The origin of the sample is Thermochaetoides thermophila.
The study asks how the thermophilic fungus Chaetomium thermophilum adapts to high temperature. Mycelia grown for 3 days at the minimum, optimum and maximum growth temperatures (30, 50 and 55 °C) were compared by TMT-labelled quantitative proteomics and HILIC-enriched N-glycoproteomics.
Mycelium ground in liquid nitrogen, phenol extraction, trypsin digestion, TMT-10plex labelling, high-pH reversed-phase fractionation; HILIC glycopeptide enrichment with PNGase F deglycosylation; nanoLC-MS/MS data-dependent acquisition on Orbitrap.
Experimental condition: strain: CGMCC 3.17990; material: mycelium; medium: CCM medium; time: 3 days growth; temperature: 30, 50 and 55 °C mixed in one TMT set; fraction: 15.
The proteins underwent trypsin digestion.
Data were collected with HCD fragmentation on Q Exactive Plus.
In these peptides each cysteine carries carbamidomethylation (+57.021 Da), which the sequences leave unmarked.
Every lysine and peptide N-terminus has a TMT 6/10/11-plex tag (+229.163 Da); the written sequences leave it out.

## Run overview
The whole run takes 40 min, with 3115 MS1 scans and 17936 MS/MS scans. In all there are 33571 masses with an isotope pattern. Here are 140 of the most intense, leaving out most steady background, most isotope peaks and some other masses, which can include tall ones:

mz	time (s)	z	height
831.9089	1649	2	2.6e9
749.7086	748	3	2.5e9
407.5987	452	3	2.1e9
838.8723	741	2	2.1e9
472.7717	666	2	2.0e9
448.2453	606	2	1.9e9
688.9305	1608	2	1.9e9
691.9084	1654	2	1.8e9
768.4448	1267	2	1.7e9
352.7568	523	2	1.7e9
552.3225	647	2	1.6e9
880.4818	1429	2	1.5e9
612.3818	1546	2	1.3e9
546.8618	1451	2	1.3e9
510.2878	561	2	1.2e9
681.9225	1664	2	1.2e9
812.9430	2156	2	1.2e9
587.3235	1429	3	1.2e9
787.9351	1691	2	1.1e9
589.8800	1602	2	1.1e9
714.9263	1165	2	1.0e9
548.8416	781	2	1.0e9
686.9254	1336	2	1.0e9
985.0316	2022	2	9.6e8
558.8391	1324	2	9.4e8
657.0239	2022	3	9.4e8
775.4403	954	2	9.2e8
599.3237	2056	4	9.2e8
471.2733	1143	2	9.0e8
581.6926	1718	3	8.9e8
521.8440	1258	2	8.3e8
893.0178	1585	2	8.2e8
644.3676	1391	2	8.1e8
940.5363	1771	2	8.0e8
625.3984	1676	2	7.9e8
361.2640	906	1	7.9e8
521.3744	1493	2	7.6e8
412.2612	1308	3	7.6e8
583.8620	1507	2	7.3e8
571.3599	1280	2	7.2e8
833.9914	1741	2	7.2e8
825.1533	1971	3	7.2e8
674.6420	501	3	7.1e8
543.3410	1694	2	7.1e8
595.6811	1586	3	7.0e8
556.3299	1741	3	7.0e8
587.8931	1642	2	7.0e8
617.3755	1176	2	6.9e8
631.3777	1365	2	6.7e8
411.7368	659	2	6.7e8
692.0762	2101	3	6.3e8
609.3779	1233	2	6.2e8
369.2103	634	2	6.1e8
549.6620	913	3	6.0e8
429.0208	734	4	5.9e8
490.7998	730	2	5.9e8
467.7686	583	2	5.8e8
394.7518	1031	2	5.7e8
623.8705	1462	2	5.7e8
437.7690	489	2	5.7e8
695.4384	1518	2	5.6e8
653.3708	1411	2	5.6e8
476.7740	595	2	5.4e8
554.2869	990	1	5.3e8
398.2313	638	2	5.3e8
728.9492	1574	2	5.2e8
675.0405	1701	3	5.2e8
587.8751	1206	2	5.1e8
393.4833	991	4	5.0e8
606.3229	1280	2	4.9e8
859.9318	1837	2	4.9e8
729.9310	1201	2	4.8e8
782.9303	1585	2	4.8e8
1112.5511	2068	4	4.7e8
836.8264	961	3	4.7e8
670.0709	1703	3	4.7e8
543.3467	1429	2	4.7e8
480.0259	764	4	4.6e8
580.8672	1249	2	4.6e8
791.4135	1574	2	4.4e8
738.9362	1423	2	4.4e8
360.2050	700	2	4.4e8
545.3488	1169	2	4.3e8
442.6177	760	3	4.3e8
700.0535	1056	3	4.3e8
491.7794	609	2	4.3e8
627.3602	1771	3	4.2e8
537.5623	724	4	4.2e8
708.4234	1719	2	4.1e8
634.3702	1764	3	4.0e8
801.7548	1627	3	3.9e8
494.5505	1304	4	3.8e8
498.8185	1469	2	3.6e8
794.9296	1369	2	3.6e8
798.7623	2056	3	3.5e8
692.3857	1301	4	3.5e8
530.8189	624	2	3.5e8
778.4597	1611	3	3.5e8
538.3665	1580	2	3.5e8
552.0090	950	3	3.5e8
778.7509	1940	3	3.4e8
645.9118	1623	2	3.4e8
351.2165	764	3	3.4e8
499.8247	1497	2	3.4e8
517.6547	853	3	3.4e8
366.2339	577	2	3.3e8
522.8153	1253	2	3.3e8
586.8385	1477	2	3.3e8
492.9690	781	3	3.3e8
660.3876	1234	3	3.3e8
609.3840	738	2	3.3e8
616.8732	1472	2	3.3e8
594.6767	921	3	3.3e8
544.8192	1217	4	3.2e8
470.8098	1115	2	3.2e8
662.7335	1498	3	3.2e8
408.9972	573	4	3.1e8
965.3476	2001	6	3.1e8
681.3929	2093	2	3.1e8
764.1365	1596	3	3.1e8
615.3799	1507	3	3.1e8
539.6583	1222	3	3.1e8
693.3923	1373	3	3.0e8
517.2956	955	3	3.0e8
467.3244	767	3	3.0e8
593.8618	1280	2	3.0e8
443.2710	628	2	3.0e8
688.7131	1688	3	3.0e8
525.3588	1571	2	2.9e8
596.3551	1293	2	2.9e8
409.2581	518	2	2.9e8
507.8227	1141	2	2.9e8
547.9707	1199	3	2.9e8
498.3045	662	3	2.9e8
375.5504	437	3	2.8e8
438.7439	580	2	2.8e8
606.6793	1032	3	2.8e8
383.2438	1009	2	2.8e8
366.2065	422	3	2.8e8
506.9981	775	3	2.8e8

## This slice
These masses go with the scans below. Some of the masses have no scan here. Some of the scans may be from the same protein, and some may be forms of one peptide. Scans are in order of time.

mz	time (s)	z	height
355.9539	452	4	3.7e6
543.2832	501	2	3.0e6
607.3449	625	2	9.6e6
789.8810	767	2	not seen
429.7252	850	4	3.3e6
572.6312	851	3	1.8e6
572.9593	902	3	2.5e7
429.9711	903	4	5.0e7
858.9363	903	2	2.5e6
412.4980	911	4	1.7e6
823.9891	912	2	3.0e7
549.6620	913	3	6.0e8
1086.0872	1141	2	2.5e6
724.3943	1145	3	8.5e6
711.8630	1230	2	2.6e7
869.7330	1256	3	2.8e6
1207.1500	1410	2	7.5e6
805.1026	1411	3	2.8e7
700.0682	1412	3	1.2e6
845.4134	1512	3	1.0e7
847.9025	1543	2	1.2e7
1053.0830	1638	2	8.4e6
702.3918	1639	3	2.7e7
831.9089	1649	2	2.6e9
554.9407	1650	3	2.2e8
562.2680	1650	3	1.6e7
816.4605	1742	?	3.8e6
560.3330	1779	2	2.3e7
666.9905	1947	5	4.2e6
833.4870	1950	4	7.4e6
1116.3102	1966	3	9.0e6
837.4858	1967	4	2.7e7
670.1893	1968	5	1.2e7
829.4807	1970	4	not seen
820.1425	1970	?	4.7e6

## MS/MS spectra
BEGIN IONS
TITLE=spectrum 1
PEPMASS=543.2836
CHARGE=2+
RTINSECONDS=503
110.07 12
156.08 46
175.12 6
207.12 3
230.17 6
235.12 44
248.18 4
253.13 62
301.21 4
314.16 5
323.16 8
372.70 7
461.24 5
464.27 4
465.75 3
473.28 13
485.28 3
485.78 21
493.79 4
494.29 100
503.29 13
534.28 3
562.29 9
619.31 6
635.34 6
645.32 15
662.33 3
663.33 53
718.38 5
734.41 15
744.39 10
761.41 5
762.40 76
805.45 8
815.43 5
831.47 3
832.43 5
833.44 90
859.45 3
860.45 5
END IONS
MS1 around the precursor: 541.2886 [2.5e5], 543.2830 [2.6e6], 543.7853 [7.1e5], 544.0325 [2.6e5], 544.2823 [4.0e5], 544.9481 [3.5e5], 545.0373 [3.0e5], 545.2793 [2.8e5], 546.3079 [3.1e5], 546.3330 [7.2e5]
Potential peptides:
1. ACTTVAPH [99%]
Protein: Glucoamylase (CTHT_0002240, G0RZA2, Chaetomium thermophilum)
Explained peaks: 156.08 [y1+ +H], 253.13 [y2+ +P], 301.21 [b1+ +A], 461.24 [b2+ +C], 562.29 [b3+ +T], 663.33 [b4+ +T], 762.40 [b5+ +V], 833.44 [b6+ +A], 235.12 [y2-H2O+], 645.32 [b4-H2O+], 744.39 [b5-H2O+], 815.43 [b6-H2O+], 635.34 [a4+], 734.41 [a5+], 805.45 [a6+], 110.07 [Imm-H], 230.17 [tag ion]

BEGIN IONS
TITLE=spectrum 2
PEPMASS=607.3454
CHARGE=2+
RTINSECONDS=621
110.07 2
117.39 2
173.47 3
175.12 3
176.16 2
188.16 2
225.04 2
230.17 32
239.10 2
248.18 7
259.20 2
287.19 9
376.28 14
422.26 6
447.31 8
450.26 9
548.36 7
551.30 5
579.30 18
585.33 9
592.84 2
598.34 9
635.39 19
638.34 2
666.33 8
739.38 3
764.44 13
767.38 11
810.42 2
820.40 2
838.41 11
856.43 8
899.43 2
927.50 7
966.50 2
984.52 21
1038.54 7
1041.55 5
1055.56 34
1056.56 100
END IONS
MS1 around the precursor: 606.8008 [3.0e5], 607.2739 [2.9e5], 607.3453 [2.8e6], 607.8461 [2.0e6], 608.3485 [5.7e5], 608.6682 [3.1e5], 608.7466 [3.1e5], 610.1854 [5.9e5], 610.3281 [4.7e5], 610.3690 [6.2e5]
Potential peptides:
1. GYESTAK [99%]
Protein: Glucoamylase (CTHT_0002240, G0RZA2, Chaetomium thermophilum)
Explained peaks: 376.28 [y1+ +K], 447.31 [y2+ +A], 548.36 [y3+ +T], 635.39 [y4+ +S], 764.44 [y5+ +E], 927.50 [y6+ +Y], 287.19 [b1+ +G], 450.26 [b2+ +Y], 579.30 [b3+ +E], 666.33 [b4+ +S], 767.38 [b5+ +T], 838.41 [b6+ +A], 820.40 [b6-H2O+], 259.20 [a1+], 422.26 [a2+], 551.30 [a3+], 638.34 [a4+], 739.38 [a5+], 810.42 [a6+], 598.34 [precursor-H2O++], 230.17 [tag ion]

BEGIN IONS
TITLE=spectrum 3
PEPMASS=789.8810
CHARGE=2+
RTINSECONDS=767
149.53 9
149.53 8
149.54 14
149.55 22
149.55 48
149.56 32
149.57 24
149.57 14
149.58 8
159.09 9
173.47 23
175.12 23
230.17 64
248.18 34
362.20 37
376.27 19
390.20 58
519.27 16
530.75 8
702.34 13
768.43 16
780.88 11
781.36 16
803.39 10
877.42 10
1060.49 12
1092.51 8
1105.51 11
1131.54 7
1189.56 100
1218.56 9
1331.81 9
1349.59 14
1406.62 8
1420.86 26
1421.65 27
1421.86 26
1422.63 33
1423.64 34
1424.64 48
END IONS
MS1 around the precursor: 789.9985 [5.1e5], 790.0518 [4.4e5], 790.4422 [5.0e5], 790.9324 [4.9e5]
Potential peptides:
1. CPSQTQEASWR [99%]
Protein: Glucoamylase (CTHT_0002240, G0RZA2, Chaetomium thermophilum)
Explained peaks: 175.12 [y1+ +R], 519.27 [y4+ +ASW], 877.42 [y7+ +TQE], 1092.51 [y9+ +SQ], 1189.56 [y10+ +P], 390.20 [b1+ +C], 702.34 [b4+ +PSQ], 803.39 [b5+ +T], 1060.49 [b7+ +QE], 1131.54 [b8+ +A], 1218.56 [b9+ +S], 362.20 [a1+], 780.88 [precursor-H2O++], 781.36 [precursor-NH3++], 159.09 [Imm-W], 230.17 [tag ion]

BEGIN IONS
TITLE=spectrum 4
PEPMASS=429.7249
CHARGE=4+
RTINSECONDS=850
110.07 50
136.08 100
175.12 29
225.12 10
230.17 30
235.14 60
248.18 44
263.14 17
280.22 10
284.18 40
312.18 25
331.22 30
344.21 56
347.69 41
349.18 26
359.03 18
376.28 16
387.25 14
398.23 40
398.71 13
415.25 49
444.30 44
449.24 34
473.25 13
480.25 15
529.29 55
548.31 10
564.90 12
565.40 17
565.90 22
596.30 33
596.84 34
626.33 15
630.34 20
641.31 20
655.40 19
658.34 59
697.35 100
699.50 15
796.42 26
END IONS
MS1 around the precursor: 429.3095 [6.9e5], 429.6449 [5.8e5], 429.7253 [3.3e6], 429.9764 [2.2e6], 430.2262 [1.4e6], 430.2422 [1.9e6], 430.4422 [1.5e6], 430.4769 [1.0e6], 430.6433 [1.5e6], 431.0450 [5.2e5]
Potential peptides:
1. NANEVYVTFHHR [99%]
Protein: Glucoamylase (CTHT_0002240, G0RZA2, Chaetomium thermophilum)
Explained peaks: 175.12 [y1+ +R], 312.18 [y2+ +H], 449.24 [y3+ +H], 225.12 [y3++], 596.30 [y4+ +F], 697.35 [y5+ +T], 349.18 [y5++], 796.42 [y6+ +V], 398.71 [y6++], 480.25 [y7++ +Y], 344.21 [b1+ +N], 415.25 [b2+ +A], 529.29 [b3+ +N], 658.34 [b4+ +E], 641.31 [b4-NH3+], 387.25 [a2+], 630.34 [a4+], 235.14 [VY-CO internal], 263.14 [VY internal], 110.07 [Imm-H], 136.08 [Imm-Y], 230.17 [tag ion]

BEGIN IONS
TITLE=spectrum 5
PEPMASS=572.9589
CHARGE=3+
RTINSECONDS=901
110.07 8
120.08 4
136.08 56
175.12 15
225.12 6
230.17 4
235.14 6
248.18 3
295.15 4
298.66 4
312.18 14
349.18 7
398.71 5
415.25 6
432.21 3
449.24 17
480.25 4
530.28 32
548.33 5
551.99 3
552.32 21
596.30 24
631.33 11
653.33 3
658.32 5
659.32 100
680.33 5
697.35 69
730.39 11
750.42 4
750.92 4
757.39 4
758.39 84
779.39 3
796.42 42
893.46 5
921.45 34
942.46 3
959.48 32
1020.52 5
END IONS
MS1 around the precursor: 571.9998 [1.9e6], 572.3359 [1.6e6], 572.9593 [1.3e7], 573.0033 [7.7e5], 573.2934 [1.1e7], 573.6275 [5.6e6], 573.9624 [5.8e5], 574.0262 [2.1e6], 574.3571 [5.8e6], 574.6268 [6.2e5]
Compared with scan 4, this peptide measures about 0.98 Da heavier. The peaks in common include that scan's y3+, y3++, y4+, y5+, y5++, y6+, y6++ and y7++. Moved by the same mass: that scan's b3+ to 530.28, b4+ to 659.32.
Potential peptides:
1. NAN(+0.98)EVYVTFHHR [95%]
Protein: Glucoamylase (CTHT_0002240, G0RZA2, Chaetomium thermophilum)
Explained peaks: 175.12 [y1+ +R], 312.18 [y2+ +H], 449.24 [y3+ +H], 225.12 [y3++], 596.30 [y4+ +F], 298.66 [y4++], 697.35 [y5+ +T], 349.18 [y5++], 796.42 [y6+ +V], 398.71 [y6++], 959.48 [y7+ +Y], 480.25 [y7++], 415.25 [b2+ +NA], 530.28 [b3+ +N(+0.98)], 659.32 [b4+ +E], 758.39 [b5+ +V], 921.45 [b6+ +Y], 1020.52 [b7+ +V], 295.15 [y2-NH3+], 432.21 [y3-NH3+], 680.33 [y5-NH3+], 779.39 [y6-NH3+], 942.46 [y7-NH3+], 631.33 [a4+], 730.39 [a5+], 893.46 [a6+], 110.07 [Imm-H], 120.08 [Imm-F], 136.08 [Imm-Y], 230.17 [tag ion]

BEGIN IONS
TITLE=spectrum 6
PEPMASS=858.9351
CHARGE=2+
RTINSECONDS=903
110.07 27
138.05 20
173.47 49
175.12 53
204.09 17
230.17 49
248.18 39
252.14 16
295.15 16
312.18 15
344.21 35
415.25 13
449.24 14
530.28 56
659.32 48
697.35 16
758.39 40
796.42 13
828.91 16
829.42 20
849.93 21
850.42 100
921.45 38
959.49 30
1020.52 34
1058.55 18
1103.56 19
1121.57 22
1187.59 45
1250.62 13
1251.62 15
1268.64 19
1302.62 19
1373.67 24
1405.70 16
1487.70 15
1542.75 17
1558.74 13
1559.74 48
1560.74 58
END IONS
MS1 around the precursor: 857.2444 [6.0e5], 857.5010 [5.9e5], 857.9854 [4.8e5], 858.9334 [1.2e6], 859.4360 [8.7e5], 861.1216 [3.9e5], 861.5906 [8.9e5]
The same neutral mass as scan 5, at another charge and at about the same time. The peaks in common include scan 5's b6+, b7+, y1+, y2+, y3+, y5+, y6+ and y7+.
Potential peptides:
1. NAN(+0.98)EVYVTFHHR [99%]
Protein: Glucoamylase (CTHT_0002240, G0RZA2, Chaetomium thermophilum)
Explained peaks: 175.12 [y1+ +R], 312.18 [y2+ +H], 449.24 [y3+ +H], 697.35 [y5+ +TF], 796.42 [y6+ +V], 959.49 [y7+ +Y], 1058.55 [y8+ +V], 1187.59 [y9+ +E], 1302.62 [y10+ +N(+0.98)], 1373.67 [y11+ +A], 344.21 [b1+ +N], 415.25 [b2+ +A], 530.28 [b3+ +N(+0.98)], 659.32 [b4+ +E], 758.39 [b5+ +V], 921.45 [b6+ +Y], 1020.52 [b7+ +V], 1121.57 [b8+ +T], 1268.64 [b9+ +F], 1405.70 [b10+ +H], 1542.75 [b11+ +H], 295.15 [y2-NH3+], 1103.56 [b8-H2O+], 1250.62 [b9-H2O+], 849.93 [precursor-H2O++], 850.42 [precursor-NH3++], 110.07 [Imm-H], 230.17 [tag ion], 1251.62 [b9-H2O+ isotope]

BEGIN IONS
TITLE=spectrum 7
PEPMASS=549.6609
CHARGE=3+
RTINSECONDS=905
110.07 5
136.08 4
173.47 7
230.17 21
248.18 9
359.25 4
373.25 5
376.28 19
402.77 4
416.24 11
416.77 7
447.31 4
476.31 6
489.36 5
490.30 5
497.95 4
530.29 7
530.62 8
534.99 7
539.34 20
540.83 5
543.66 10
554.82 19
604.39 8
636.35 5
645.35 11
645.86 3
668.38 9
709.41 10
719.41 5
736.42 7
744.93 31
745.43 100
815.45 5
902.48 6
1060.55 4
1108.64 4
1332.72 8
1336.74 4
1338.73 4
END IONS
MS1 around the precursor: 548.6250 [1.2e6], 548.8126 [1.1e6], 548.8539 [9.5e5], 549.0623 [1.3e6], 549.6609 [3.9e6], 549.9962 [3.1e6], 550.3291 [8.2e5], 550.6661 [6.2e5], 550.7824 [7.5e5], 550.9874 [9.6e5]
Potential peptides:
1. KGTSFEYK [99%]
Protein: Glucoamylase (CTHT_0002240, G0RZA2, Chaetomium thermophilum)
Explained peaks: 376.28 [y1+ +K], 539.34 [y2+ +Y], 668.38 [y3+ +E], 815.45 [y4+ +F], 902.48 [y5+ +S], 1060.55 [y7+ +GT], 373.25 [b3++ +KGT], 416.77 [b4++ +S], 490.30 [b5++ +F], 1108.64 [b6+ +E], 554.82 [b6++], 636.35 [b7++ +Y], 543.66 [precursor-H2O+++], 136.08 [Imm-Y], 230.17 [tag ion]

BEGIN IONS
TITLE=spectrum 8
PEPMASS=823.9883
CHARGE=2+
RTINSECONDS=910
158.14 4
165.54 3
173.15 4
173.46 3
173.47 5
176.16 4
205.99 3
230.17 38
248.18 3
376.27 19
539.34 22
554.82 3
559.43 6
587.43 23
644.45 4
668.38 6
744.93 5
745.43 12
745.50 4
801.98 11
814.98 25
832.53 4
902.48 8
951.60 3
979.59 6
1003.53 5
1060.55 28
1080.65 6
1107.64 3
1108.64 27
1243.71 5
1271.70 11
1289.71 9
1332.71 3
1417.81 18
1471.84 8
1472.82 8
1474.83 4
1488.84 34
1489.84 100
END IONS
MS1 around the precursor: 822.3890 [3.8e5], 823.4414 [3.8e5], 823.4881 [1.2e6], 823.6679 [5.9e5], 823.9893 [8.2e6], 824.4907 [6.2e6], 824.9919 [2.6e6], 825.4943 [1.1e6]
Same neutral mass as scan 7, in a different charge state and at about the same time. The peaks in common include that scan's b6+, b6++, y1+, y2+, y3+, y5+ and y7+.
Potential peptides:
1. KGTSFEYK [99%]
Protein: Glucoamylase (CTHT_0002240, G0RZA2, Chaetomium thermophilum)
Explained peaks: 376.27 [y1+ +K], 539.34 [y2+ +Y], 668.38 [y3+ +E], 902.48 [y5+ +SF], 1003.53 [y6+ +T], 1060.55 [y7+ +G], 587.43 [b1+ +K], 644.45 [b2+ +G], 745.50 [b3+ +T], 832.53 [b4+ +S], 979.59 [b5+ +F], 1108.64 [b6+ +E], 554.82 [b6++], 1271.70 [b7+ +Y], 559.43 [a1+], 951.60 [a5+], 1080.65 [a6+], 1243.71 [a7+], 814.98 [precursor-H2O++], 230.17 [tag ion]

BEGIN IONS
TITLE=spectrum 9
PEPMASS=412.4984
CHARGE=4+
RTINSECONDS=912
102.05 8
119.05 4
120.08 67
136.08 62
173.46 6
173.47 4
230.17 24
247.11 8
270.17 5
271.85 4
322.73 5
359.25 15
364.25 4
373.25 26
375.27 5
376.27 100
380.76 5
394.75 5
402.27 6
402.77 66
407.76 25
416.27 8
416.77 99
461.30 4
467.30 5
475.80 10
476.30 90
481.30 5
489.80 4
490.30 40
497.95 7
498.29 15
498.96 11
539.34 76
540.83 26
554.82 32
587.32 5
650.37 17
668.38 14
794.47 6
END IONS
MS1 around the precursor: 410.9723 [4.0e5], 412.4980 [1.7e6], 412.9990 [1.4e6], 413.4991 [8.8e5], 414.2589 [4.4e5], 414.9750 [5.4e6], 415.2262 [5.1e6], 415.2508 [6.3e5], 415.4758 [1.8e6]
The same neutral mass as scan 8, at another charge and at about the same time. Shared peaks include scan 8's b6++, y1+, y2+ and y3+.
Potential peptides:
1. KGTSFEYK [99%]
Protein: Glucoamylase (CTHT_0002240, G0RZA2, Chaetomium thermophilum)
Explained peaks: 376.27 [y1+ +K], 539.34 [y2+ +Y], 270.17 [y2++], 668.38 [y3+ +E], 322.73 [b2++ +KG], 373.25 [b3++ +T], 416.77 [b4++ +S], 490.30 [b5++ +F], 554.82 [b6++ +E], 650.37 [y3-H2O+], 364.25 [b3-H2O++], 407.76 [b4-H2O++], 481.30 [b5-H2O++], 102.05 [Imm-E], 120.08 [Imm-F], 136.08 [Imm-Y], 230.17 [tag ion]

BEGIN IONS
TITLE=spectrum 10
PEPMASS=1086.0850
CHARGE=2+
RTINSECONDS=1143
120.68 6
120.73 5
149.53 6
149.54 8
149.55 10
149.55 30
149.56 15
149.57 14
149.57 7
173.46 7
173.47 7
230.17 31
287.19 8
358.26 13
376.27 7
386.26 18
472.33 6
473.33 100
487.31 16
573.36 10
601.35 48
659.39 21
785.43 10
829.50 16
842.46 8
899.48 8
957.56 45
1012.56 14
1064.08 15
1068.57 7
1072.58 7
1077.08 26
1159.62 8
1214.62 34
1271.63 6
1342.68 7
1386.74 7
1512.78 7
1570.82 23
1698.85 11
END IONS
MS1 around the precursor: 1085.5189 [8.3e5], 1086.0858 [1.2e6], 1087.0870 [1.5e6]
Potential peptides:
1. GVTNPSGGLSDGAGLGEPK [99%]
Protein: Glucoamylase (CTHT_0002240, G0RZA2, Chaetomium thermophilum)
Explained peaks: 376.27 [y1+ +K], 473.33 [y2+ +P], 659.39 [y4+ +GE], 829.50 [y6+ +GL], 957.56 [y8+ +GA], 1072.58 [y9+ +D], 1159.62 [y10+ +S], 1386.74 [y13+ +GGL], 1570.82 [y15+ +PS], 287.19 [b1+ +G], 386.26 [b2+ +V], 487.31 [b3+ +T], 601.35 [b4+ +N], 785.43 [b6+ +PS], 842.46 [b7+ +G], 899.48 [b8+ +G], 1012.56 [b9+ +L], 1214.62 [b11+ +SD], 1271.63 [b12+ +G], 1342.68 [b13+ +A], 1512.78 [b15+ +GL], 1698.85 [b17+ +GE], 358.26 [a2+], 573.36 [a4+], 1077.08 [precursor-H2O++], 230.17 [tag ion]

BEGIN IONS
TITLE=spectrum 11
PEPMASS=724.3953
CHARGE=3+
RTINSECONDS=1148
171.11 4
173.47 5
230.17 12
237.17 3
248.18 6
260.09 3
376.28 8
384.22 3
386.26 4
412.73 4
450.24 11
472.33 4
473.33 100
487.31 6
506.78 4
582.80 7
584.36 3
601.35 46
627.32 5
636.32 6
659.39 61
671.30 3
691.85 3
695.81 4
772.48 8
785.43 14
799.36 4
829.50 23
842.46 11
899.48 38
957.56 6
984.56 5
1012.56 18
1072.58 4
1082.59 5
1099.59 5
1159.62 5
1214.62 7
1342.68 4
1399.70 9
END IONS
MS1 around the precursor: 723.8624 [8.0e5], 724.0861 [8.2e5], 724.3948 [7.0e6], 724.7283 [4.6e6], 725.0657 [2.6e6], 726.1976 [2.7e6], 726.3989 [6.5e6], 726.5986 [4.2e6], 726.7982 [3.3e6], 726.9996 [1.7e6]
Same neutral mass as scan 10, in a different charge state and at about the same time. Recurring here: that scan's b13+, y1+, y2+, y4+, y6+, y8+, y9+ and y10+.
Potential peptides:
1. GVTNPSGGLSDGAGLGEPK [99%]
Protein: Glucoamylase (CTHT_0002240, G0RZA2, Chaetomium thermophilum)
Explained peaks: 376.28 [y1+ +K], 473.33 [y2+ +P], 237.17 [y2++], 659.39 [y4+ +GE], 772.48 [y5+ +L], 829.50 [y6+ +G], 957.56 [y8+ +GA], 1072.58 [y9+ +D], 1159.62 [y10+ +S], 386.26 [b2+ +GV], 487.31 [b3+ +T], 601.35 [b4+ +N], 785.43 [b6+ +PS], 842.46 [b7+ +G], 899.48 [b8+ +G], 1012.56 [b9+ +L], 1099.59 [b10+ +S], 1214.62 [b11+ +D], 1342.68 [b13+ +GA], 1399.70 [b14+ +G], 584.36 [y3-H2O+], 984.56 [a9+], 171.11 [GL internal], 260.09 [SDG internal], 230.17 [tag ion]

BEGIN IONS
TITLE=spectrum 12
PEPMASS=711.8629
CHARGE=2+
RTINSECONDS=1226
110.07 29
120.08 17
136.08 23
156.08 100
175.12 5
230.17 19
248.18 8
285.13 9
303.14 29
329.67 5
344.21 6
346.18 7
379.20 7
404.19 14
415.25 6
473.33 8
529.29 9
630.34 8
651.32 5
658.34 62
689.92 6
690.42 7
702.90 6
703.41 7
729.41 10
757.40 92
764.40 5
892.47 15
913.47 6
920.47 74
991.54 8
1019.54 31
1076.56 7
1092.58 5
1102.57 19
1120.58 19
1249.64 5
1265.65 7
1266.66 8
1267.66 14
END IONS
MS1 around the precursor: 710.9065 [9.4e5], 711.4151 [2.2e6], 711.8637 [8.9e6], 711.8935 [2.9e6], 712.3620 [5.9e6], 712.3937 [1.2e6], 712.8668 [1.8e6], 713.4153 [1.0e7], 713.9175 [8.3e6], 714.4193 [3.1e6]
Against scan 4, this peptide measures about 293.16 Da lighter. Recurring here: that scan's b1+, b2+, b3+ and b4+. Moved by the same mass: that scan's y3+ to 156.08 (y1+ here), y4+ to 303.14 (y2+ here), y5+ to 404.19 (y3+ here).
Potential peptides:
1. NANEVYVTFH [99%]
Protein: Glucoamylase (CTHT_0002240, G0RZA2, Chaetomium thermophilum)
Explained peaks: 156.08 [y1+ +H], 303.14 [y2+ +F], 404.19 [y3+ +T], 344.21 [b1+ +N], 415.25 [b2+ +A], 529.29 [b3+ +N], 658.34 [b4+ +E], 757.40 [b5+ +V], 920.47 [b6+ +Y], 1019.54 [b7+ +V], 1120.58 [b8+ +T], 1267.66 [b9+ +F], 285.13 [y2-H2O+], 1102.57 [b8-H2O+], 1249.64 [b9-H2O+], 630.34 [a4+], 729.41 [a5+], 892.47 [a6+], 991.54 [a7+], 1092.58 [a8+], 110.07 [Imm-H], 120.08 [Imm-F], 136.08 [Imm-Y], 230.17 [tag ion]

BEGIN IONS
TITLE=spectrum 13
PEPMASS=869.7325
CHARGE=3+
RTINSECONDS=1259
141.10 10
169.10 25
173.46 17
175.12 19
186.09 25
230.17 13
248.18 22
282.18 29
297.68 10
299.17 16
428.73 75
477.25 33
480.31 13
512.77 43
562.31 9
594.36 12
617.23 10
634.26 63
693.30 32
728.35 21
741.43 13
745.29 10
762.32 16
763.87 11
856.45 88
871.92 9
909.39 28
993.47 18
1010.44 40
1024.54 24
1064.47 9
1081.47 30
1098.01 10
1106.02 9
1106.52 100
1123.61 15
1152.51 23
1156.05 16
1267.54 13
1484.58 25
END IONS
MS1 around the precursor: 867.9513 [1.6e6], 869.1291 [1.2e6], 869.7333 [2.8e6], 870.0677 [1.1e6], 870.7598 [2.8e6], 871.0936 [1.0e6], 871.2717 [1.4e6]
Potential peptides:
1. IHNFDPAVGCDAATFQPCSDR [99%]
Protein: Glucoamylase (CTHT_0002240, G0RZA2, Chaetomium thermophilum)
Explained peaks: 175.12 [y1+ +R], 634.26 [y5+], 762.32 [y6+ +Q], 909.39 [y7+ +F], 1010.44 [y8+ +T], 1081.47 [y9+ +A], 1152.51 [y10+ +A], 1267.54 [y11+ +D], 1484.58 [y13+ +GC], 480.31 [b2+ +IH], 594.36 [b3+ +N], 297.68 [b3++], 741.43 [b4+ +F], 856.45 [b5+ +D], 428.73 [b5++], 477.25 [b6++ +P], 1024.54 [b7+ +A], 512.77 [b7++], 1123.61 [b8+ +V], 562.31 [b8++], 728.35 [b11++ +GCD], 763.87 [b12++ +A], 617.23 [y5-NH3+], 745.29 [y6-NH3+], 141.10 [PA-CO internal], 169.10 [PA internal], 230.17 [tag ion]

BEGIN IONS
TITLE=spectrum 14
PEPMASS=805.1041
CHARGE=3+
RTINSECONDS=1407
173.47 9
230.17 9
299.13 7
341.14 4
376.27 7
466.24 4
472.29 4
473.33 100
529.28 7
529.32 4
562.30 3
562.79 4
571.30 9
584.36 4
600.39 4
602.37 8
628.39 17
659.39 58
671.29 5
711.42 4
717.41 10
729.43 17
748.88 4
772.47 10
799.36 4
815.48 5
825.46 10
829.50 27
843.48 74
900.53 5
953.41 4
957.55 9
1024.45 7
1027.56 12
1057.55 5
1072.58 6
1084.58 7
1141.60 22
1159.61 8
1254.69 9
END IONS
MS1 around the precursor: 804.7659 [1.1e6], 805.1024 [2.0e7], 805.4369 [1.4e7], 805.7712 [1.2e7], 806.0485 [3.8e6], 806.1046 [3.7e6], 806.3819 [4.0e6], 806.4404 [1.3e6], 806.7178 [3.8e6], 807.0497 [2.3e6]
Against scan 11, the neutral mass is about 242.13 Da heavier. Recurring here: that scan's y1+, y2+, y4+, y5+, y6+, y8+, y9+ and y10+. Moved by the same mass: that scan's b2+ to 628.39 (b4+ here), b3+ to 729.43 (b5+ here), b4+ to 843.48 (b6+ here), b6+ to 1027.56 (b8+ here), b7+ to 1084.58 (b9+ here).
Potential peptides:
1. LQ(+0.98)GVTNPSGGLSDGAGLGEPK [98%]
Protein: Glucoamylase (CTHT_0002240, G0RZA2, Chaetomium thermophilum)
Explained peaks: 376.27 [y1+ +K], 473.33 [y2+ +P], 602.37 [y3+ +E], 659.39 [y4+ +G], 772.47 [y5+ +L], 829.50 [y6+ +G], 900.53 [y7+ +A], 957.55 [y8+ +G], 1072.58 [y9+ +D], 1159.61 [y10+ +S], 472.29 [b2+ +LQ(+0.98)], 529.32 [b3+ +G], 628.39 [b4+ +V], 729.43 [b5+ +T], 843.48 [b6+ +N], 1027.56 [b8+ +PS], 1084.58 [b9+ +G], 1141.60 [b10+ +G], 1254.69 [b11+ +L], 584.36 [y3-H2O+], 571.30 [y10-H2O++], 711.42 [b5-H2O+], 825.46 [b6-H2O+], 600.39 [a4+], 815.48 [a6+], 299.13 [NPS internal], 230.17 [tag ion]

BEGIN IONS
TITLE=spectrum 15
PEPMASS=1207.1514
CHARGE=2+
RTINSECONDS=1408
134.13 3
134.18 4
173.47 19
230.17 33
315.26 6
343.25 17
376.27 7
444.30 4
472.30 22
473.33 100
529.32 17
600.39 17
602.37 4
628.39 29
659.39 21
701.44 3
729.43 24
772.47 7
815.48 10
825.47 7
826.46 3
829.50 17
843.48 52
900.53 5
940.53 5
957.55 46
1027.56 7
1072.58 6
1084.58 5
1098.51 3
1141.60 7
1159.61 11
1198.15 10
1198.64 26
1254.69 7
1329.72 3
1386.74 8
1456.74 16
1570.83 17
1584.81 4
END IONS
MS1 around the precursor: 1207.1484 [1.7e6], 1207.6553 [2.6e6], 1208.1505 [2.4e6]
Same neutral mass as scan 14, at another charge and at about the same time. The peaks in common include scan 14's y3+, y4+, y5+, y6+, y7+, y8+, y9+ and y10+.
Potential peptides:
1. LQ(+0.98)GVTNPSGGLSDGAGLGEPK [99%]
Protein: Glucoamylase (CTHT_0002240, G0RZA2, Chaetomium thermophilum)
Explained peaks: 376.27 [y1+ +K], 473.33 [y2+ +P], 602.37 [y3+ +E], 659.39 [y4+ +G], 772.47 [y5+ +L], 829.50 [y6+ +G], 900.53 [y7+ +A], 957.55 [y8+ +G], 1072.58 [y9+ +D], 1159.61 [y10+ +S], 1329.72 [y12+ +GL], 1386.74 [y13+ +G], 1570.83 [y15+ +PS], 343.25 [b1+ +L], 472.30 [b2+ +Q(+0.98)], 529.32 [b3+ +G], 628.39 [b4+ +V], 729.43 [b5+ +T], 843.48 [b6+ +N], 940.53 [b7+ +P], 1027.56 [b8+ +S], 1084.58 [b9+ +G], 1141.60 [b10+ +G], 1254.69 [b11+ +L], 1456.74 [b13+ +SD], 1584.81 [b15+ +GA], 825.47 [b6-H2O+], 826.46 [b6-NH3+], 315.26 [a1+], 444.30 [a2+], 600.39 [a4+], 701.44 [a5+], 815.48 [a6+], 1198.15 [precursor-H2O++], 1198.64 [precursor-NH3++], 230.17 [tag ion]

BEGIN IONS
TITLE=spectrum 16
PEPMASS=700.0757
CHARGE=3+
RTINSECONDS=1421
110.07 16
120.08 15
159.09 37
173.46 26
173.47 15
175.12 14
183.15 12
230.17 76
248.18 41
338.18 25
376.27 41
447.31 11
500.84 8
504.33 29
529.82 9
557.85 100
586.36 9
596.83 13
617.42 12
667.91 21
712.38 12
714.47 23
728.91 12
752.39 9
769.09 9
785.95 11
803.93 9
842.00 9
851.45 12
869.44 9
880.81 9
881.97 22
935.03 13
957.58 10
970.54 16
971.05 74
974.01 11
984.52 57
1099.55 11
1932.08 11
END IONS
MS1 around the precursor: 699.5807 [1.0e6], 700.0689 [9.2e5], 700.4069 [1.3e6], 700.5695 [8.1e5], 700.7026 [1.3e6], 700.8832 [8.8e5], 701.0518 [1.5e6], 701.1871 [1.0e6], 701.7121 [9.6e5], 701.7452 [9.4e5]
Potential peptides:
1. WLIKN(+0.98)GYESTAK [99%]
Protein: Glucoamylase (CTHT_0002240, G0RZA2, Chaetomium thermophilum)
Explained peaks: 376.27 [y1+ +K], 447.31 [y2+ +A], 984.52 [y7+], 1099.55 [y8+ +N(+0.98)], 728.91 [y9++ +K], 842.00 [y11++ +LI], 557.85 [b5++], 586.36 [b6++ +G], 159.09 [Imm-W], 230.17 [tag ion]

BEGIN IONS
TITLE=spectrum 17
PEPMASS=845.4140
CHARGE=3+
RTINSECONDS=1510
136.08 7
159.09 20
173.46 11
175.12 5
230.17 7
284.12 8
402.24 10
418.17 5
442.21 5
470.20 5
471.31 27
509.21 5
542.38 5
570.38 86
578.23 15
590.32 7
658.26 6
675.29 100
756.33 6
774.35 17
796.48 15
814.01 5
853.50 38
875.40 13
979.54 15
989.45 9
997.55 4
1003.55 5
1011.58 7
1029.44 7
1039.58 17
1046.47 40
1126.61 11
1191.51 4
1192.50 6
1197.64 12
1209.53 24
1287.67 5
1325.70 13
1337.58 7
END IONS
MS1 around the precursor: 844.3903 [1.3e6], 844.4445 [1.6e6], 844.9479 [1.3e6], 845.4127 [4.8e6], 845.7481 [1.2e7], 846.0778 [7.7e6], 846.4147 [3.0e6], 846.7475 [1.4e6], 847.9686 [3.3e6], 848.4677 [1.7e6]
Potential peptides:
1. AGIVPEGWSAQYGNTVPS(-18.01)SCSR [80%]
2. AGIVPEGWSAQYGNTVPSS(-18.01)CSR [5%]
3. AGIVPEGWSAQYGNTVPSSCS(-18.01)R [5%]
The fragments leave the site open.
Protein: Glucoamylase (CTHT_0002240, G0RZA2, Chaetomium thermophilum)
Explained peaks for the first candidate: 175.12 [y1+ +R], 509.21 [y4+ +SCS], 578.23 [y5+ +S(-18.01)], 675.29 [y6+ +P], 774.35 [y7+ +V], 875.40 [y8+ +T], 989.45 [y9+ +N], 1046.47 [y10+ +G], 1209.53 [y11+ +Y], 1337.58 [y12+ +Q], 471.31 [b3+ +AGI], 570.38 [b4+ +V], 796.48 [b6+ +PE], 853.50 [b7+ +G], 1039.58 [b8+ +W], 1126.61 [b9+ +S], 1197.64 [b10+ +A], 1325.70 [b11+ +Q], 658.26 [y6-NH3+], 1029.44 [y10-NH3+], 1191.51 [y11-H2O+], 1192.50 [y11-NH3+], 542.38 [a4+], 1011.58 [a8+], 284.12 [PEG internal], 470.20 [PEGW internal], 136.08 [Imm-Y], 159.09 [Imm-W], 230.17 [tag ion]

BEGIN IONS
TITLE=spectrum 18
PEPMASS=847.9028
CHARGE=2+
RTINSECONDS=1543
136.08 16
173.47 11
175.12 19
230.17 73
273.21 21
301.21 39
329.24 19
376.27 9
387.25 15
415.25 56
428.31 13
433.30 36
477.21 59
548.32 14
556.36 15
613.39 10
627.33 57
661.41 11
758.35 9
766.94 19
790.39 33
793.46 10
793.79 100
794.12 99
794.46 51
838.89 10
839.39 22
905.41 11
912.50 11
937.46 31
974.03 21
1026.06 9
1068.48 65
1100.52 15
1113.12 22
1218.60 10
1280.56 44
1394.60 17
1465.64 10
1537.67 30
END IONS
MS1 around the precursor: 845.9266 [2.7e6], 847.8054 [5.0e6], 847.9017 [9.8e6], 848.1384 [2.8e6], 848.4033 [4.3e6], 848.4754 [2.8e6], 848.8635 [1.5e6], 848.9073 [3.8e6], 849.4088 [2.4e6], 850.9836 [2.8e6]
Potential peptides:
1. ANPDYFYTW(+31.99)TR [85%]
Protein: Glucoamylase (CTHT_0002240, G0RZA2, Chaetomium thermophilum)
Explained peaks: 175.12 [y1+ +R], 758.35 [y5+], 905.41 [y6+ +F], 1068.48 [y7+ +Y], 1280.56 [y9+ +PD], 1394.60 [y10+ +N], 301.21 [b1+ +A], 415.25 [b2+ +N], 627.33 [b4+ +PD], 790.39 [b5+ +Y], 937.46 [b6+ +F], 1100.52 [b7+ +Y], 477.21 [y3-NH3+], 273.21 [a1+], 387.25 [a2+], 838.89 [precursor-H2O++], 839.39 [precursor-NH3++], 136.08 [Imm-Y], 230.17 [tag ion]

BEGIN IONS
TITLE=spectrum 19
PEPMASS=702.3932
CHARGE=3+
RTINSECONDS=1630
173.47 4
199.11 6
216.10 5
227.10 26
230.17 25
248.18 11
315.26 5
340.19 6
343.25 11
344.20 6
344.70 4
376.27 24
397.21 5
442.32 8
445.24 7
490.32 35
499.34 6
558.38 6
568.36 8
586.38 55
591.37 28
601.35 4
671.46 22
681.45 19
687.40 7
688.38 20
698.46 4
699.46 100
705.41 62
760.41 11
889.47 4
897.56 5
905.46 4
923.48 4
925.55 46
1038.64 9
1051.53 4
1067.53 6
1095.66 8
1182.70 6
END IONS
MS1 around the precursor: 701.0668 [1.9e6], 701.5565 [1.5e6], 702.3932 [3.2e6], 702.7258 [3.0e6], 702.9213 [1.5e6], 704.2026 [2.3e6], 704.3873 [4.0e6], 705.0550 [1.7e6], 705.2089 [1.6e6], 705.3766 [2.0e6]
Potential peptides:
1. LVGSIPELGSW(+31.99)NTNK [90%]
Protein: Glucoamylase (CTHT_0002240, G0RZA2, Chaetomium thermophilum)
Explained peaks: 376.27 [y1+ +K], 490.32 [y2+ +N], 591.37 [y3+ +T], 705.41 [y4+ +N], 923.48 [y5+ +W(+31.99)], 1067.53 [y7+ +GS], 343.25 [b1+ +L], 442.32 [b2+ +V], 499.34 [b3+ +G], 586.38 [b4+ +S], 699.46 [b5+ +I], 925.55 [b7+ +PE], 1038.64 [b8+ +L], 1095.66 [b9+ +G], 1182.70 [b10+ +S], 687.40 [y4-H2O+], 688.38 [y4-NH3+], 344.20 [y4-H2O++], 344.70 [y4-NH3++], 905.46 [y5-H2O+], 568.36 [b4-H2O+], 681.45 [b5-H2O+], 315.26 [a1+], 558.38 [a4+], 671.46 [a5+], 897.56 [a7+], 199.11 [PE-CO internal], 216.10 [NT internal], 227.10 [PE internal], 340.19 [IPE internal], 397.21 [PELG internal], 230.17 [tag ion]

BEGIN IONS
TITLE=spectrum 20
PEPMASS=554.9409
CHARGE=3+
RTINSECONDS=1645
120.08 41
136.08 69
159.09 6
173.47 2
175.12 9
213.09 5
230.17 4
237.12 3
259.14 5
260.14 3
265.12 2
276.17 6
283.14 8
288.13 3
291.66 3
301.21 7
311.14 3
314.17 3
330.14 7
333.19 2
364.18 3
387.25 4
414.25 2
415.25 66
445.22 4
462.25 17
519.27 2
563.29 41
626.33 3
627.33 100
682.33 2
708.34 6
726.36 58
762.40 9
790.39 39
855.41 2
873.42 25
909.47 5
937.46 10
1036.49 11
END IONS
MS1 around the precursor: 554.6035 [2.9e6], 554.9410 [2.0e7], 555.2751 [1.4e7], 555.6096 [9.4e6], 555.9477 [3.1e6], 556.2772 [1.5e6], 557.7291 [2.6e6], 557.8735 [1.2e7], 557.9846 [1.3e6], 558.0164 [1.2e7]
Relative to scan 18, this peptide measures about 31.99 Da lighter. Shared peaks include scan 18's b1+, b2+, b4+, b5+, b6+ and y1+. Shifted by that mass: scan 18's y5+ to 726.36, y6+ to 873.42, y7+ to 1036.49.
Potential peptides:
1. ANPDYFYTWTR [99%]
Protein: Glucoamylase (CTHT_0002240, G0RZA2, Chaetomium thermophilum)
Explained peaks: 175.12 [y1+ +R], 276.17 [y2+ +T], 462.25 [y3+ +W], 563.29 [y4+ +T], 726.36 [y5+ +Y], 873.42 [y6+ +F], 1036.49 [y7+ +Y], 301.21 [b1+ +A], 415.25 [b2+ +N], 627.33 [b4+ +PD], 790.39 [b5+ +Y], 937.46 [b6+ +F], 259.14 [y2-NH3+], 445.22 [y3-NH3+], 708.34 [y5-H2O+], 855.41 [y6-H2O+], 387.25 [a2+], 762.40 [a5+], 909.47 [a6+], 213.09 [PD internal], 237.12 [YT-CO internal], 260.14 [TW-CO internal], 265.12 [YT internal], 283.14 [YF-CO internal], 288.13 [TW internal], 311.14 [YF internal], 120.08 [Imm-F], 136.08 [Imm-Y], 159.09 [Imm-W], 230.17 [tag ion]

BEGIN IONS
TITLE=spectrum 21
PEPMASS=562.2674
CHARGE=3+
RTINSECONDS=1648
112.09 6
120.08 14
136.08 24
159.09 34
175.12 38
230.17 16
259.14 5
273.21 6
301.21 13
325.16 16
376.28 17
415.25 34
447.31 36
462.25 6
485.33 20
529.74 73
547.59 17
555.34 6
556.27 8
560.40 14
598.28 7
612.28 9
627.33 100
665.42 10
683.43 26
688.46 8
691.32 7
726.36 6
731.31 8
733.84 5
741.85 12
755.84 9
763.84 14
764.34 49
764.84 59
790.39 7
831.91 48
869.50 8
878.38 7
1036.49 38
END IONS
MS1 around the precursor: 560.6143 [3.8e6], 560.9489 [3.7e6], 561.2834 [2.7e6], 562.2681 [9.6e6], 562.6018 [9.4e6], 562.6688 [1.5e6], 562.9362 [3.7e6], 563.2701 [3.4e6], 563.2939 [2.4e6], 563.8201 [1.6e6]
Potential peptides: no confident match

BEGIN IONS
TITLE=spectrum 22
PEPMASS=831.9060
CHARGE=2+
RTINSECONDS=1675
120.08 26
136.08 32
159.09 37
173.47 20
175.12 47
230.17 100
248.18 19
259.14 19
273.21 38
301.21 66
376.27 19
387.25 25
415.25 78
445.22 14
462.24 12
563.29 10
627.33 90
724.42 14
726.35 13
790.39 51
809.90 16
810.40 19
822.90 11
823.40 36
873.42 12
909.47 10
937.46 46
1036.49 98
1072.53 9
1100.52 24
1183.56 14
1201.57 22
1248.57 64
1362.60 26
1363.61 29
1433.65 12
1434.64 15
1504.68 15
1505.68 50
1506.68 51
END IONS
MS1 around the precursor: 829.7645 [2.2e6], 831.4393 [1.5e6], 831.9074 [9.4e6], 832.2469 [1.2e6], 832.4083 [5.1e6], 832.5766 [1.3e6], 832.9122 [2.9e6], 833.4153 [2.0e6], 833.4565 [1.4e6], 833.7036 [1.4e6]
Same neutral mass as scan 20, in a different charge state and at about the same time. Shared peaks include scan 20's b5+, b6+, y1+, y3+, y4+, y5+, y6+ and y7+.
Potential peptides:
1. ANPDYFYTWTR [99%]
Protein: Glucoamylase (CTHT_0002240, G0RZA2, Chaetomium thermophilum)
Explained peaks: 175.12 [y1+ +R], 462.24 [y3+ +WT], 563.29 [y4+ +T], 726.35 [y5+ +Y], 873.42 [y6+ +F], 1036.49 [y7+ +Y], 1248.57 [y9+ +PD], 1362.60 [y10+ +N], 301.21 [b1+ +A], 415.25 [b2+ +N], 627.33 [b4+ +PD], 790.39 [b5+ +Y], 937.46 [b6+ +F], 1100.52 [b7+ +Y], 1201.57 [b8+ +T], 259.14 [y2-NH3+], 445.22 [y3-NH3+], 1183.56 [b8-H2O+], 273.21 [a1+], 387.25 [a2+], 909.47 [a6+], 1072.53 [a7+], 822.90 [precursor-H2O++], 823.40 [precursor-NH3++], 120.08 [Imm-F], 136.08 [Imm-Y], 159.09 [Imm-W], 230.17 [tag ion], 1363.61 [y10+ isotope]

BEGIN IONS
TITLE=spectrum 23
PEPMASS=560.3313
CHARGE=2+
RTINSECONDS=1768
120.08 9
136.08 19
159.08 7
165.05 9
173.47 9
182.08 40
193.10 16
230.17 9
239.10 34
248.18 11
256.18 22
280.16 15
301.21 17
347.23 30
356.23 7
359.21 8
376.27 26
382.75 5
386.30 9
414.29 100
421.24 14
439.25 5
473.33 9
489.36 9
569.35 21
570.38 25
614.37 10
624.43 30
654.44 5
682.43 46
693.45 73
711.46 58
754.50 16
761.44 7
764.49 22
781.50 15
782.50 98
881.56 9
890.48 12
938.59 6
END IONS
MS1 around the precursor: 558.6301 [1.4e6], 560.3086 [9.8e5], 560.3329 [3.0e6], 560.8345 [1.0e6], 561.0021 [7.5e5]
Potential peptides:
1. AIPLSAVGY [99%]
Protein: Glucoamylase (CTHT_0002240, G0RZA2, Chaetomium thermophilum)
Explained peaks: 182.08 [y1+ +Y], 239.10 [y2+ +G], 301.21 [b1+ +A], 414.29 [b2+ +I], 624.43 [b4+ +PL], 711.46 [b5+ +S], 782.50 [b6+ +A], 881.56 [b7+ +V], 938.59 [b8+ +G], 693.45 [b5-H2O+], 764.49 [b6-H2O+], 386.30 [a2+], 754.50 [a6+], 159.08 [SA internal], 136.08 [Imm-Y], 230.17 [tag ion]

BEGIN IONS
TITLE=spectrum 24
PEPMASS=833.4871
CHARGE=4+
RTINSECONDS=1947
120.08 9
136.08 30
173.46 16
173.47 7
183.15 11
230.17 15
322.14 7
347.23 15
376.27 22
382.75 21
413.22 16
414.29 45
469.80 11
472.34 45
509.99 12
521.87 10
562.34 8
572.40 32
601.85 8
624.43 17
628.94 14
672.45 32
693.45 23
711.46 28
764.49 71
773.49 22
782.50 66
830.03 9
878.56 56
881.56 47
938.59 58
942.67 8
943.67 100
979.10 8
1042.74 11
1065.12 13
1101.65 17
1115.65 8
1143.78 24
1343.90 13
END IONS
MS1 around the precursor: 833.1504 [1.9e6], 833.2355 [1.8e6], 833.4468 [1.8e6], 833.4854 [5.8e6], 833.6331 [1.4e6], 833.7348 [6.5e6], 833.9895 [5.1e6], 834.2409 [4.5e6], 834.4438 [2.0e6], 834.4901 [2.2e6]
Compared with scan 23, this peptide measures about 2211.27 Da heavier. Shared peaks include scan 23's b2+, b4+, b5+, b6+, b7+ and b8+.
Potential peptides:
1. AIPLSAVGYTGDSNPLW(+15.99)SITVPLKK [90%]
Protein: Glucoamylase (CTHT_0002240, G0RZA2, Chaetomium thermophilum)
Explained peaks: 376.27 [y1+ +K], 943.67 [y4+ +PLK], 472.34 [y4++], 1042.74 [y5+ +V], 521.87 [y5++], 1143.78 [y6+ +T], 572.40 [y6++], 628.94 [y7++ +I], 1343.90 [y8+ +S], 672.45 [y8++], 773.49 [y9++ +W(+15.99)], 830.03 [y10++ +L], 878.56 [y11++ +P], 979.10 [y13++ +SN], 1065.12 [y15++ +GD], 1115.65 [y16++ +T], 414.29 [b2+ +AI], 624.43 [b4+ +PL], 711.46 [b5+ +S], 782.50 [b6+ +A], 881.56 [b7+ +V], 938.59 [b8+ +G], 1101.65 [b9+ +Y], 693.45 [b5-H2O+], 764.49 [b6-H2O+], 322.14 [GYT internal], 413.22 [PLW(+15.99) internal], 136.08 [Imm-Y], 230.17 [tag ion]

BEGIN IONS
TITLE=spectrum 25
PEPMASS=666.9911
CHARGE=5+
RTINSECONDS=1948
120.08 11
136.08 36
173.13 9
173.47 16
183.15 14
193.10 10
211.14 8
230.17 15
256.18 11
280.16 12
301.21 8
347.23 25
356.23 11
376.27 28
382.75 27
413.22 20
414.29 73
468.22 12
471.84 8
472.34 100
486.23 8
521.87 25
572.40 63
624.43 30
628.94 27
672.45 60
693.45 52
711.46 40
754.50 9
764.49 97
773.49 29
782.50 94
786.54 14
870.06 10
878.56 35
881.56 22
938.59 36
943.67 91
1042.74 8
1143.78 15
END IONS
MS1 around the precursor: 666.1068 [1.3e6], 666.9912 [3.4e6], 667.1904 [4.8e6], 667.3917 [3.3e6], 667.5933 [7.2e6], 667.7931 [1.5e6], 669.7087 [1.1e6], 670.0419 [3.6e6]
Same neutral mass as scan 24, in a different charge state and at about the same time. Shared peaks include scan 24's y5+, y5++, y6+, y6++, y7++, y8++, y9++ and y11++.
Potential peptides:
1. AIPLSAVGYTGDSNPLW(+15.99)SITVPLKK [90%]
Protein: Glucoamylase (CTHT_0002240, G0RZA2, Chaetomium thermophilum)
Explained peaks: 376.27 [y1+ +K], 943.67 [y4+ +PLK], 472.34 [y4++], 1042.74 [y5+ +V], 521.87 [y5++], 1143.78 [y6+ +T], 572.40 [y6++], 628.94 [y7++ +I], 672.45 [y8++ +S], 773.49 [y9++ +W(+15.99)], 878.56 [y11++ +PL], 301.21 [b1+ +A], 414.29 [b2+ +I], 624.43 [b4+ +PL], 711.46 [b5+ +S], 782.50 [b6+ +A], 881.56 [b7+ +V], 938.59 [b8+ +G], 693.45 [b5-H2O+], 764.49 [b6-H2O+], 754.50 [a6+], 183.15 [IP-CO internal], 211.14 [IP internal], 413.22 [PLW(+15.99) internal], 136.08 [Imm-Y], 230.17 [tag ion]

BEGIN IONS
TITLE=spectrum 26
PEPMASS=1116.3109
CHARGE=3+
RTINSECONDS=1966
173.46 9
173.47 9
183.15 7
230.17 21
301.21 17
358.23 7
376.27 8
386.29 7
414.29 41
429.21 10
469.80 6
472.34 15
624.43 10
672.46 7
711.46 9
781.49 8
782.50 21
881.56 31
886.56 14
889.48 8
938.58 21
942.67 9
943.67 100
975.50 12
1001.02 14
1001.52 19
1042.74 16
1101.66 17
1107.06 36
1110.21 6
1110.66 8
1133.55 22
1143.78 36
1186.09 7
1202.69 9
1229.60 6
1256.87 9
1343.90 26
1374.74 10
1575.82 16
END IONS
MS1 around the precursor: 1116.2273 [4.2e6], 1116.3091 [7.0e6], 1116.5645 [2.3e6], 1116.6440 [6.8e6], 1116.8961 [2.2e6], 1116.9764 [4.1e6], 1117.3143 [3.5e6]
Compared with scan 24, the neutral mass is about 15.99 Da heavier. Recurring here: that scan's b9+, y1+, y4+, y4++, y5+, y6+, y8+ and y8++. Shifted by that mass, divided by the ion's charge: that scan's y9++ to 781.49, y11++ to 886.56.
Potential peptides:
1. AIPLSAVGYTGDSNPLW(+31.99)SITVPLKK [90%]
Protein: Glucoamylase (CTHT_0002240, G0RZA2, Chaetomium thermophilum)
Explained peaks: 376.27 [y1+ +K], 943.67 [y4+ +PLK], 472.34 [y4++], 1042.74 [y5+ +V], 1143.78 [y6+ +T], 1256.87 [y7+ +I], 1343.90 [y8+ +S], 672.46 [y8++], 781.49 [y9++ +W(+31.99)], 886.56 [y11++ +PL], 301.21 [b1+ +A], 414.29 [b2+ +I], 624.43 [b4+ +PL], 711.46 [b5+ +S], 782.50 [b6+ +A], 881.56 [b7+ +V], 938.58 [b8+ +G], 1101.66 [b9+ +Y], 1202.69 [b10+ +T], 1374.74 [b12+ +GD], 1575.82 [b14+ +SN], 386.29 [a2+], 429.21 [PLW(+31.99) internal], 230.17 [tag ion]

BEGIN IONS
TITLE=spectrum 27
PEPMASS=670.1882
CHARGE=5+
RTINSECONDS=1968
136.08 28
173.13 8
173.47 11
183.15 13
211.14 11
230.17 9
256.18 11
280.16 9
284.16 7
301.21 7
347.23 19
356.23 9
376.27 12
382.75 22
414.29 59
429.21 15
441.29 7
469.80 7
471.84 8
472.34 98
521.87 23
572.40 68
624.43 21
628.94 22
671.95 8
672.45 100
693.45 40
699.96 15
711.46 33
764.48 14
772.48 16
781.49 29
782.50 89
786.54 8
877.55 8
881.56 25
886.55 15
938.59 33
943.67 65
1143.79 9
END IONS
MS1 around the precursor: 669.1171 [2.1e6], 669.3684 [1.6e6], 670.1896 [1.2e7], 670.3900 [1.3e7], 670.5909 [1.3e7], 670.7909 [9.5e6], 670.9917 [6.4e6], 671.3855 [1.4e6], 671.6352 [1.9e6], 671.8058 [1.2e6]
Same neutral mass as scan 26, at another charge and at about the same time. Shared peaks include that scan's b8+, y1+, y4+, y4++, y6+, y8++, y9++ and y11++.
Potential peptides:
1. AIPLSAVGYTGDSNPLW(+31.99)SITVPLKK [90%]
Protein: Glucoamylase (CTHT_0002240, G0RZA2, Chaetomium thermophilum)
Explained peaks: 376.27 [y1+ +K], 943.67 [y4+ +PLK], 472.34 [y4++], 521.87 [y5++ +V], 1143.79 [y6+ +T], 572.40 [y6++], 628.94 [y7++ +I], 672.45 [y8++ +S], 781.49 [y9++ +W(+31.99)], 886.55 [y11++ +PL], 301.21 [b1+ +A], 414.29 [b2+ +I], 624.43 [b4+ +PL], 711.46 [b5+ +S], 782.50 [b6+ +A], 881.56 [b7+ +V], 938.59 [b8+ +G], 772.48 [y9-H2O++], 877.55 [y11-H2O++], 693.45 [b5-H2O+], 764.48 [b6-H2O+], 183.15 [IP-CO internal], 211.14 [IP internal], 429.21 [PLW(+31.99) internal], 136.08 [Imm-Y], 230.17 [tag ion]

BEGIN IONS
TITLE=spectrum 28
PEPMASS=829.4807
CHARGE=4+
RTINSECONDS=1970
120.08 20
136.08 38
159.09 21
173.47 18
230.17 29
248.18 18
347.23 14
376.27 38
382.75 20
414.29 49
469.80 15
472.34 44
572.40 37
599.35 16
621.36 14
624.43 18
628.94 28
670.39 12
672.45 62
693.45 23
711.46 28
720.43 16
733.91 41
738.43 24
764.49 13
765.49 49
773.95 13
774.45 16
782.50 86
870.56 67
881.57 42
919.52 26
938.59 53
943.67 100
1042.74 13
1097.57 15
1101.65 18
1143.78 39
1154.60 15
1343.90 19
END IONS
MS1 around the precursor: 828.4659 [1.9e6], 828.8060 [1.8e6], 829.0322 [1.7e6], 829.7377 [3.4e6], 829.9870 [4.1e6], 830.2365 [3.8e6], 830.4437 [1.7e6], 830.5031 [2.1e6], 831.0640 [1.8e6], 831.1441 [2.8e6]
Compared with scan 25, the neutral mass is about 16.03 Da lighter. Shared peaks include that scan's y1+, y4+, y4++, y5+, y6+, y6++, y7++ and y8++. Shifted by that mass, divided by the ion's charge: scan 25's y9++ to 765.49, y11++ to 870.56.
Potential peptides:
1. AIPLSAVGYTGDSNPLWSITVPLKK [90%]
Protein: Glucoamylase (CTHT_0002240, G0RZA2, Chaetomium thermophilum)
Explained peaks: 376.27 [y1+ +K], 943.67 [y4+ +PLK], 472.34 [y4++], 1042.74 [y5+ +V], 1143.78 [y6+ +T], 572.40 [y6++], 628.94 [y7++ +I], 1343.90 [y8+ +S], 672.45 [y8++], 765.49 [y9++ +W], 870.56 [y11++ +PL], 414.29 [b2+ +AI], 624.43 [b4+ +PL], 711.46 [b5+ +S], 782.50 [b6+ +A], 881.57 [b7+ +V], 938.59 [b8+ +G], 1101.65 [b9+ +Y], 693.45 [b5-H2O+], 764.49 [b6-H2O+], 136.08 [Imm-Y], 159.09 [Imm-W], 230.17 [tag ion]

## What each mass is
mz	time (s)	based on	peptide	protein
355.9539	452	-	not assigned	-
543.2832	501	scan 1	ACTTVAPH	Glucoamylase (G0RZA2)
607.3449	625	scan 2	GYESTAK	Glucoamylase (G0RZA2)
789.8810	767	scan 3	CPSQTQEASWR	Glucoamylase (G0RZA2)
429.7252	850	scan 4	NANEVYVTFHHR	Glucoamylase (G0RZA2)
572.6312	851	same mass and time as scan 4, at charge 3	NANEVYVTFHHR	Glucoamylase (G0RZA2)
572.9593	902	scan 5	NAN(+0.98)EVYVTFHHR	Glucoamylase (G0RZA2)
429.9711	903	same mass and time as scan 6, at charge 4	NAN(+0.98)EVYVTFHHR	Glucoamylase (G0RZA2)
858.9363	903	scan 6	NAN(+0.98)EVYVTFHHR	Glucoamylase (G0RZA2)
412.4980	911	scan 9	KGTSFEYK	Glucoamylase (G0RZA2)
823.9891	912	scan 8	KGTSFEYK	Glucoamylase (G0RZA2)
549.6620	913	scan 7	KGTSFEYK	Glucoamylase (G0RZA2)
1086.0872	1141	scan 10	GVTNPSGGLSDGAGLGEPK	Glucoamylase (G0RZA2)
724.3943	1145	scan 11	GVTNPSGGLSDGAGLGEPK	Glucoamylase (G0RZA2)
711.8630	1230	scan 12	NANEVYVTFH	Glucoamylase (G0RZA2)
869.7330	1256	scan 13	IHNFDPAVGCDAATFQPCSDR	Glucoamylase (G0RZA2)
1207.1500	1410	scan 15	LQ(+0.98)GVTNPSGGLSDGAGLGEPK	Glucoamylase (G0RZA2)
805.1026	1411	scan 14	LQ(+0.98)GVTNPSGGLSDGAGLGEPK	Glucoamylase (G0RZA2)
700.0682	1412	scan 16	WLIKN(+0.98)GYESTAK	Glucoamylase (G0RZA2)
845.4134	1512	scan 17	AGIVPEGWSAQYGNTVPS(-18.01)SCSR (site uncertain)	Glucoamylase (G0RZA2)
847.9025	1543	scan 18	ANPDYFYTW(+31.99)TR	Glucoamylase (G0RZA2)
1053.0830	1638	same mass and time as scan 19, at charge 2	LVGSIPELGSW(+31.99)NTNK	Glucoamylase (G0RZA2)
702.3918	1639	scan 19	LVGSIPELGSW(+31.99)NTNK	Glucoamylase (G0RZA2)
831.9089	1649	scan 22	ANPDYFYTWTR	Glucoamylase (G0RZA2)
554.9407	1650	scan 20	ANPDYFYTWTR	Glucoamylase (G0RZA2)
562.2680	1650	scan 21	not assigned	-
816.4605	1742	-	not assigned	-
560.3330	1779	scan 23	AIPLSAVGY	Glucoamylase (G0RZA2)
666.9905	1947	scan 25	AIPLSAVGYTGDSNPLW(+15.99)SITVPLKK	Glucoamylase (G0RZA2)
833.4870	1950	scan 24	AIPLSAVGYTGDSNPLW(+15.99)SITVPLKK	Glucoamylase (G0RZA2)
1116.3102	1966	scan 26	AIPLSAVGYTGDSNPLW(+31.99)SITVPLKK	Glucoamylase (G0RZA2)
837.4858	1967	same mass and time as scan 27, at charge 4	AIPLSAVGYTGDSNPLW(+31.99)SITVPLKK	Glucoamylase (G0RZA2)
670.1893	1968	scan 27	AIPLSAVGYTGDSNPLW(+31.99)SITVPLKK	Glucoamylase (G0RZA2)
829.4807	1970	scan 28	AIPLSAVGYTGDSNPLWSITVPLKK	Glucoamylase (G0RZA2)
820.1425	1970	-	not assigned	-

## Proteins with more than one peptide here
- Scans 1, 2, 3, 4, 5, 6, 7, 8, 9, 10, 11, 12, 13, 14, 15, 16, 17, 18, 19, 20, 22, 23, 24, 25, 26, 27 and 28: 15 peptides of Glucoamylase (CTHT_0002240, G0RZA2, Chaetomium thermophilum). These scans cover residues 110-120, 155-175, 208-219, 279-286, 324-344, 501-522, 561-572, 583-629 and 657-667 of its 667 residues.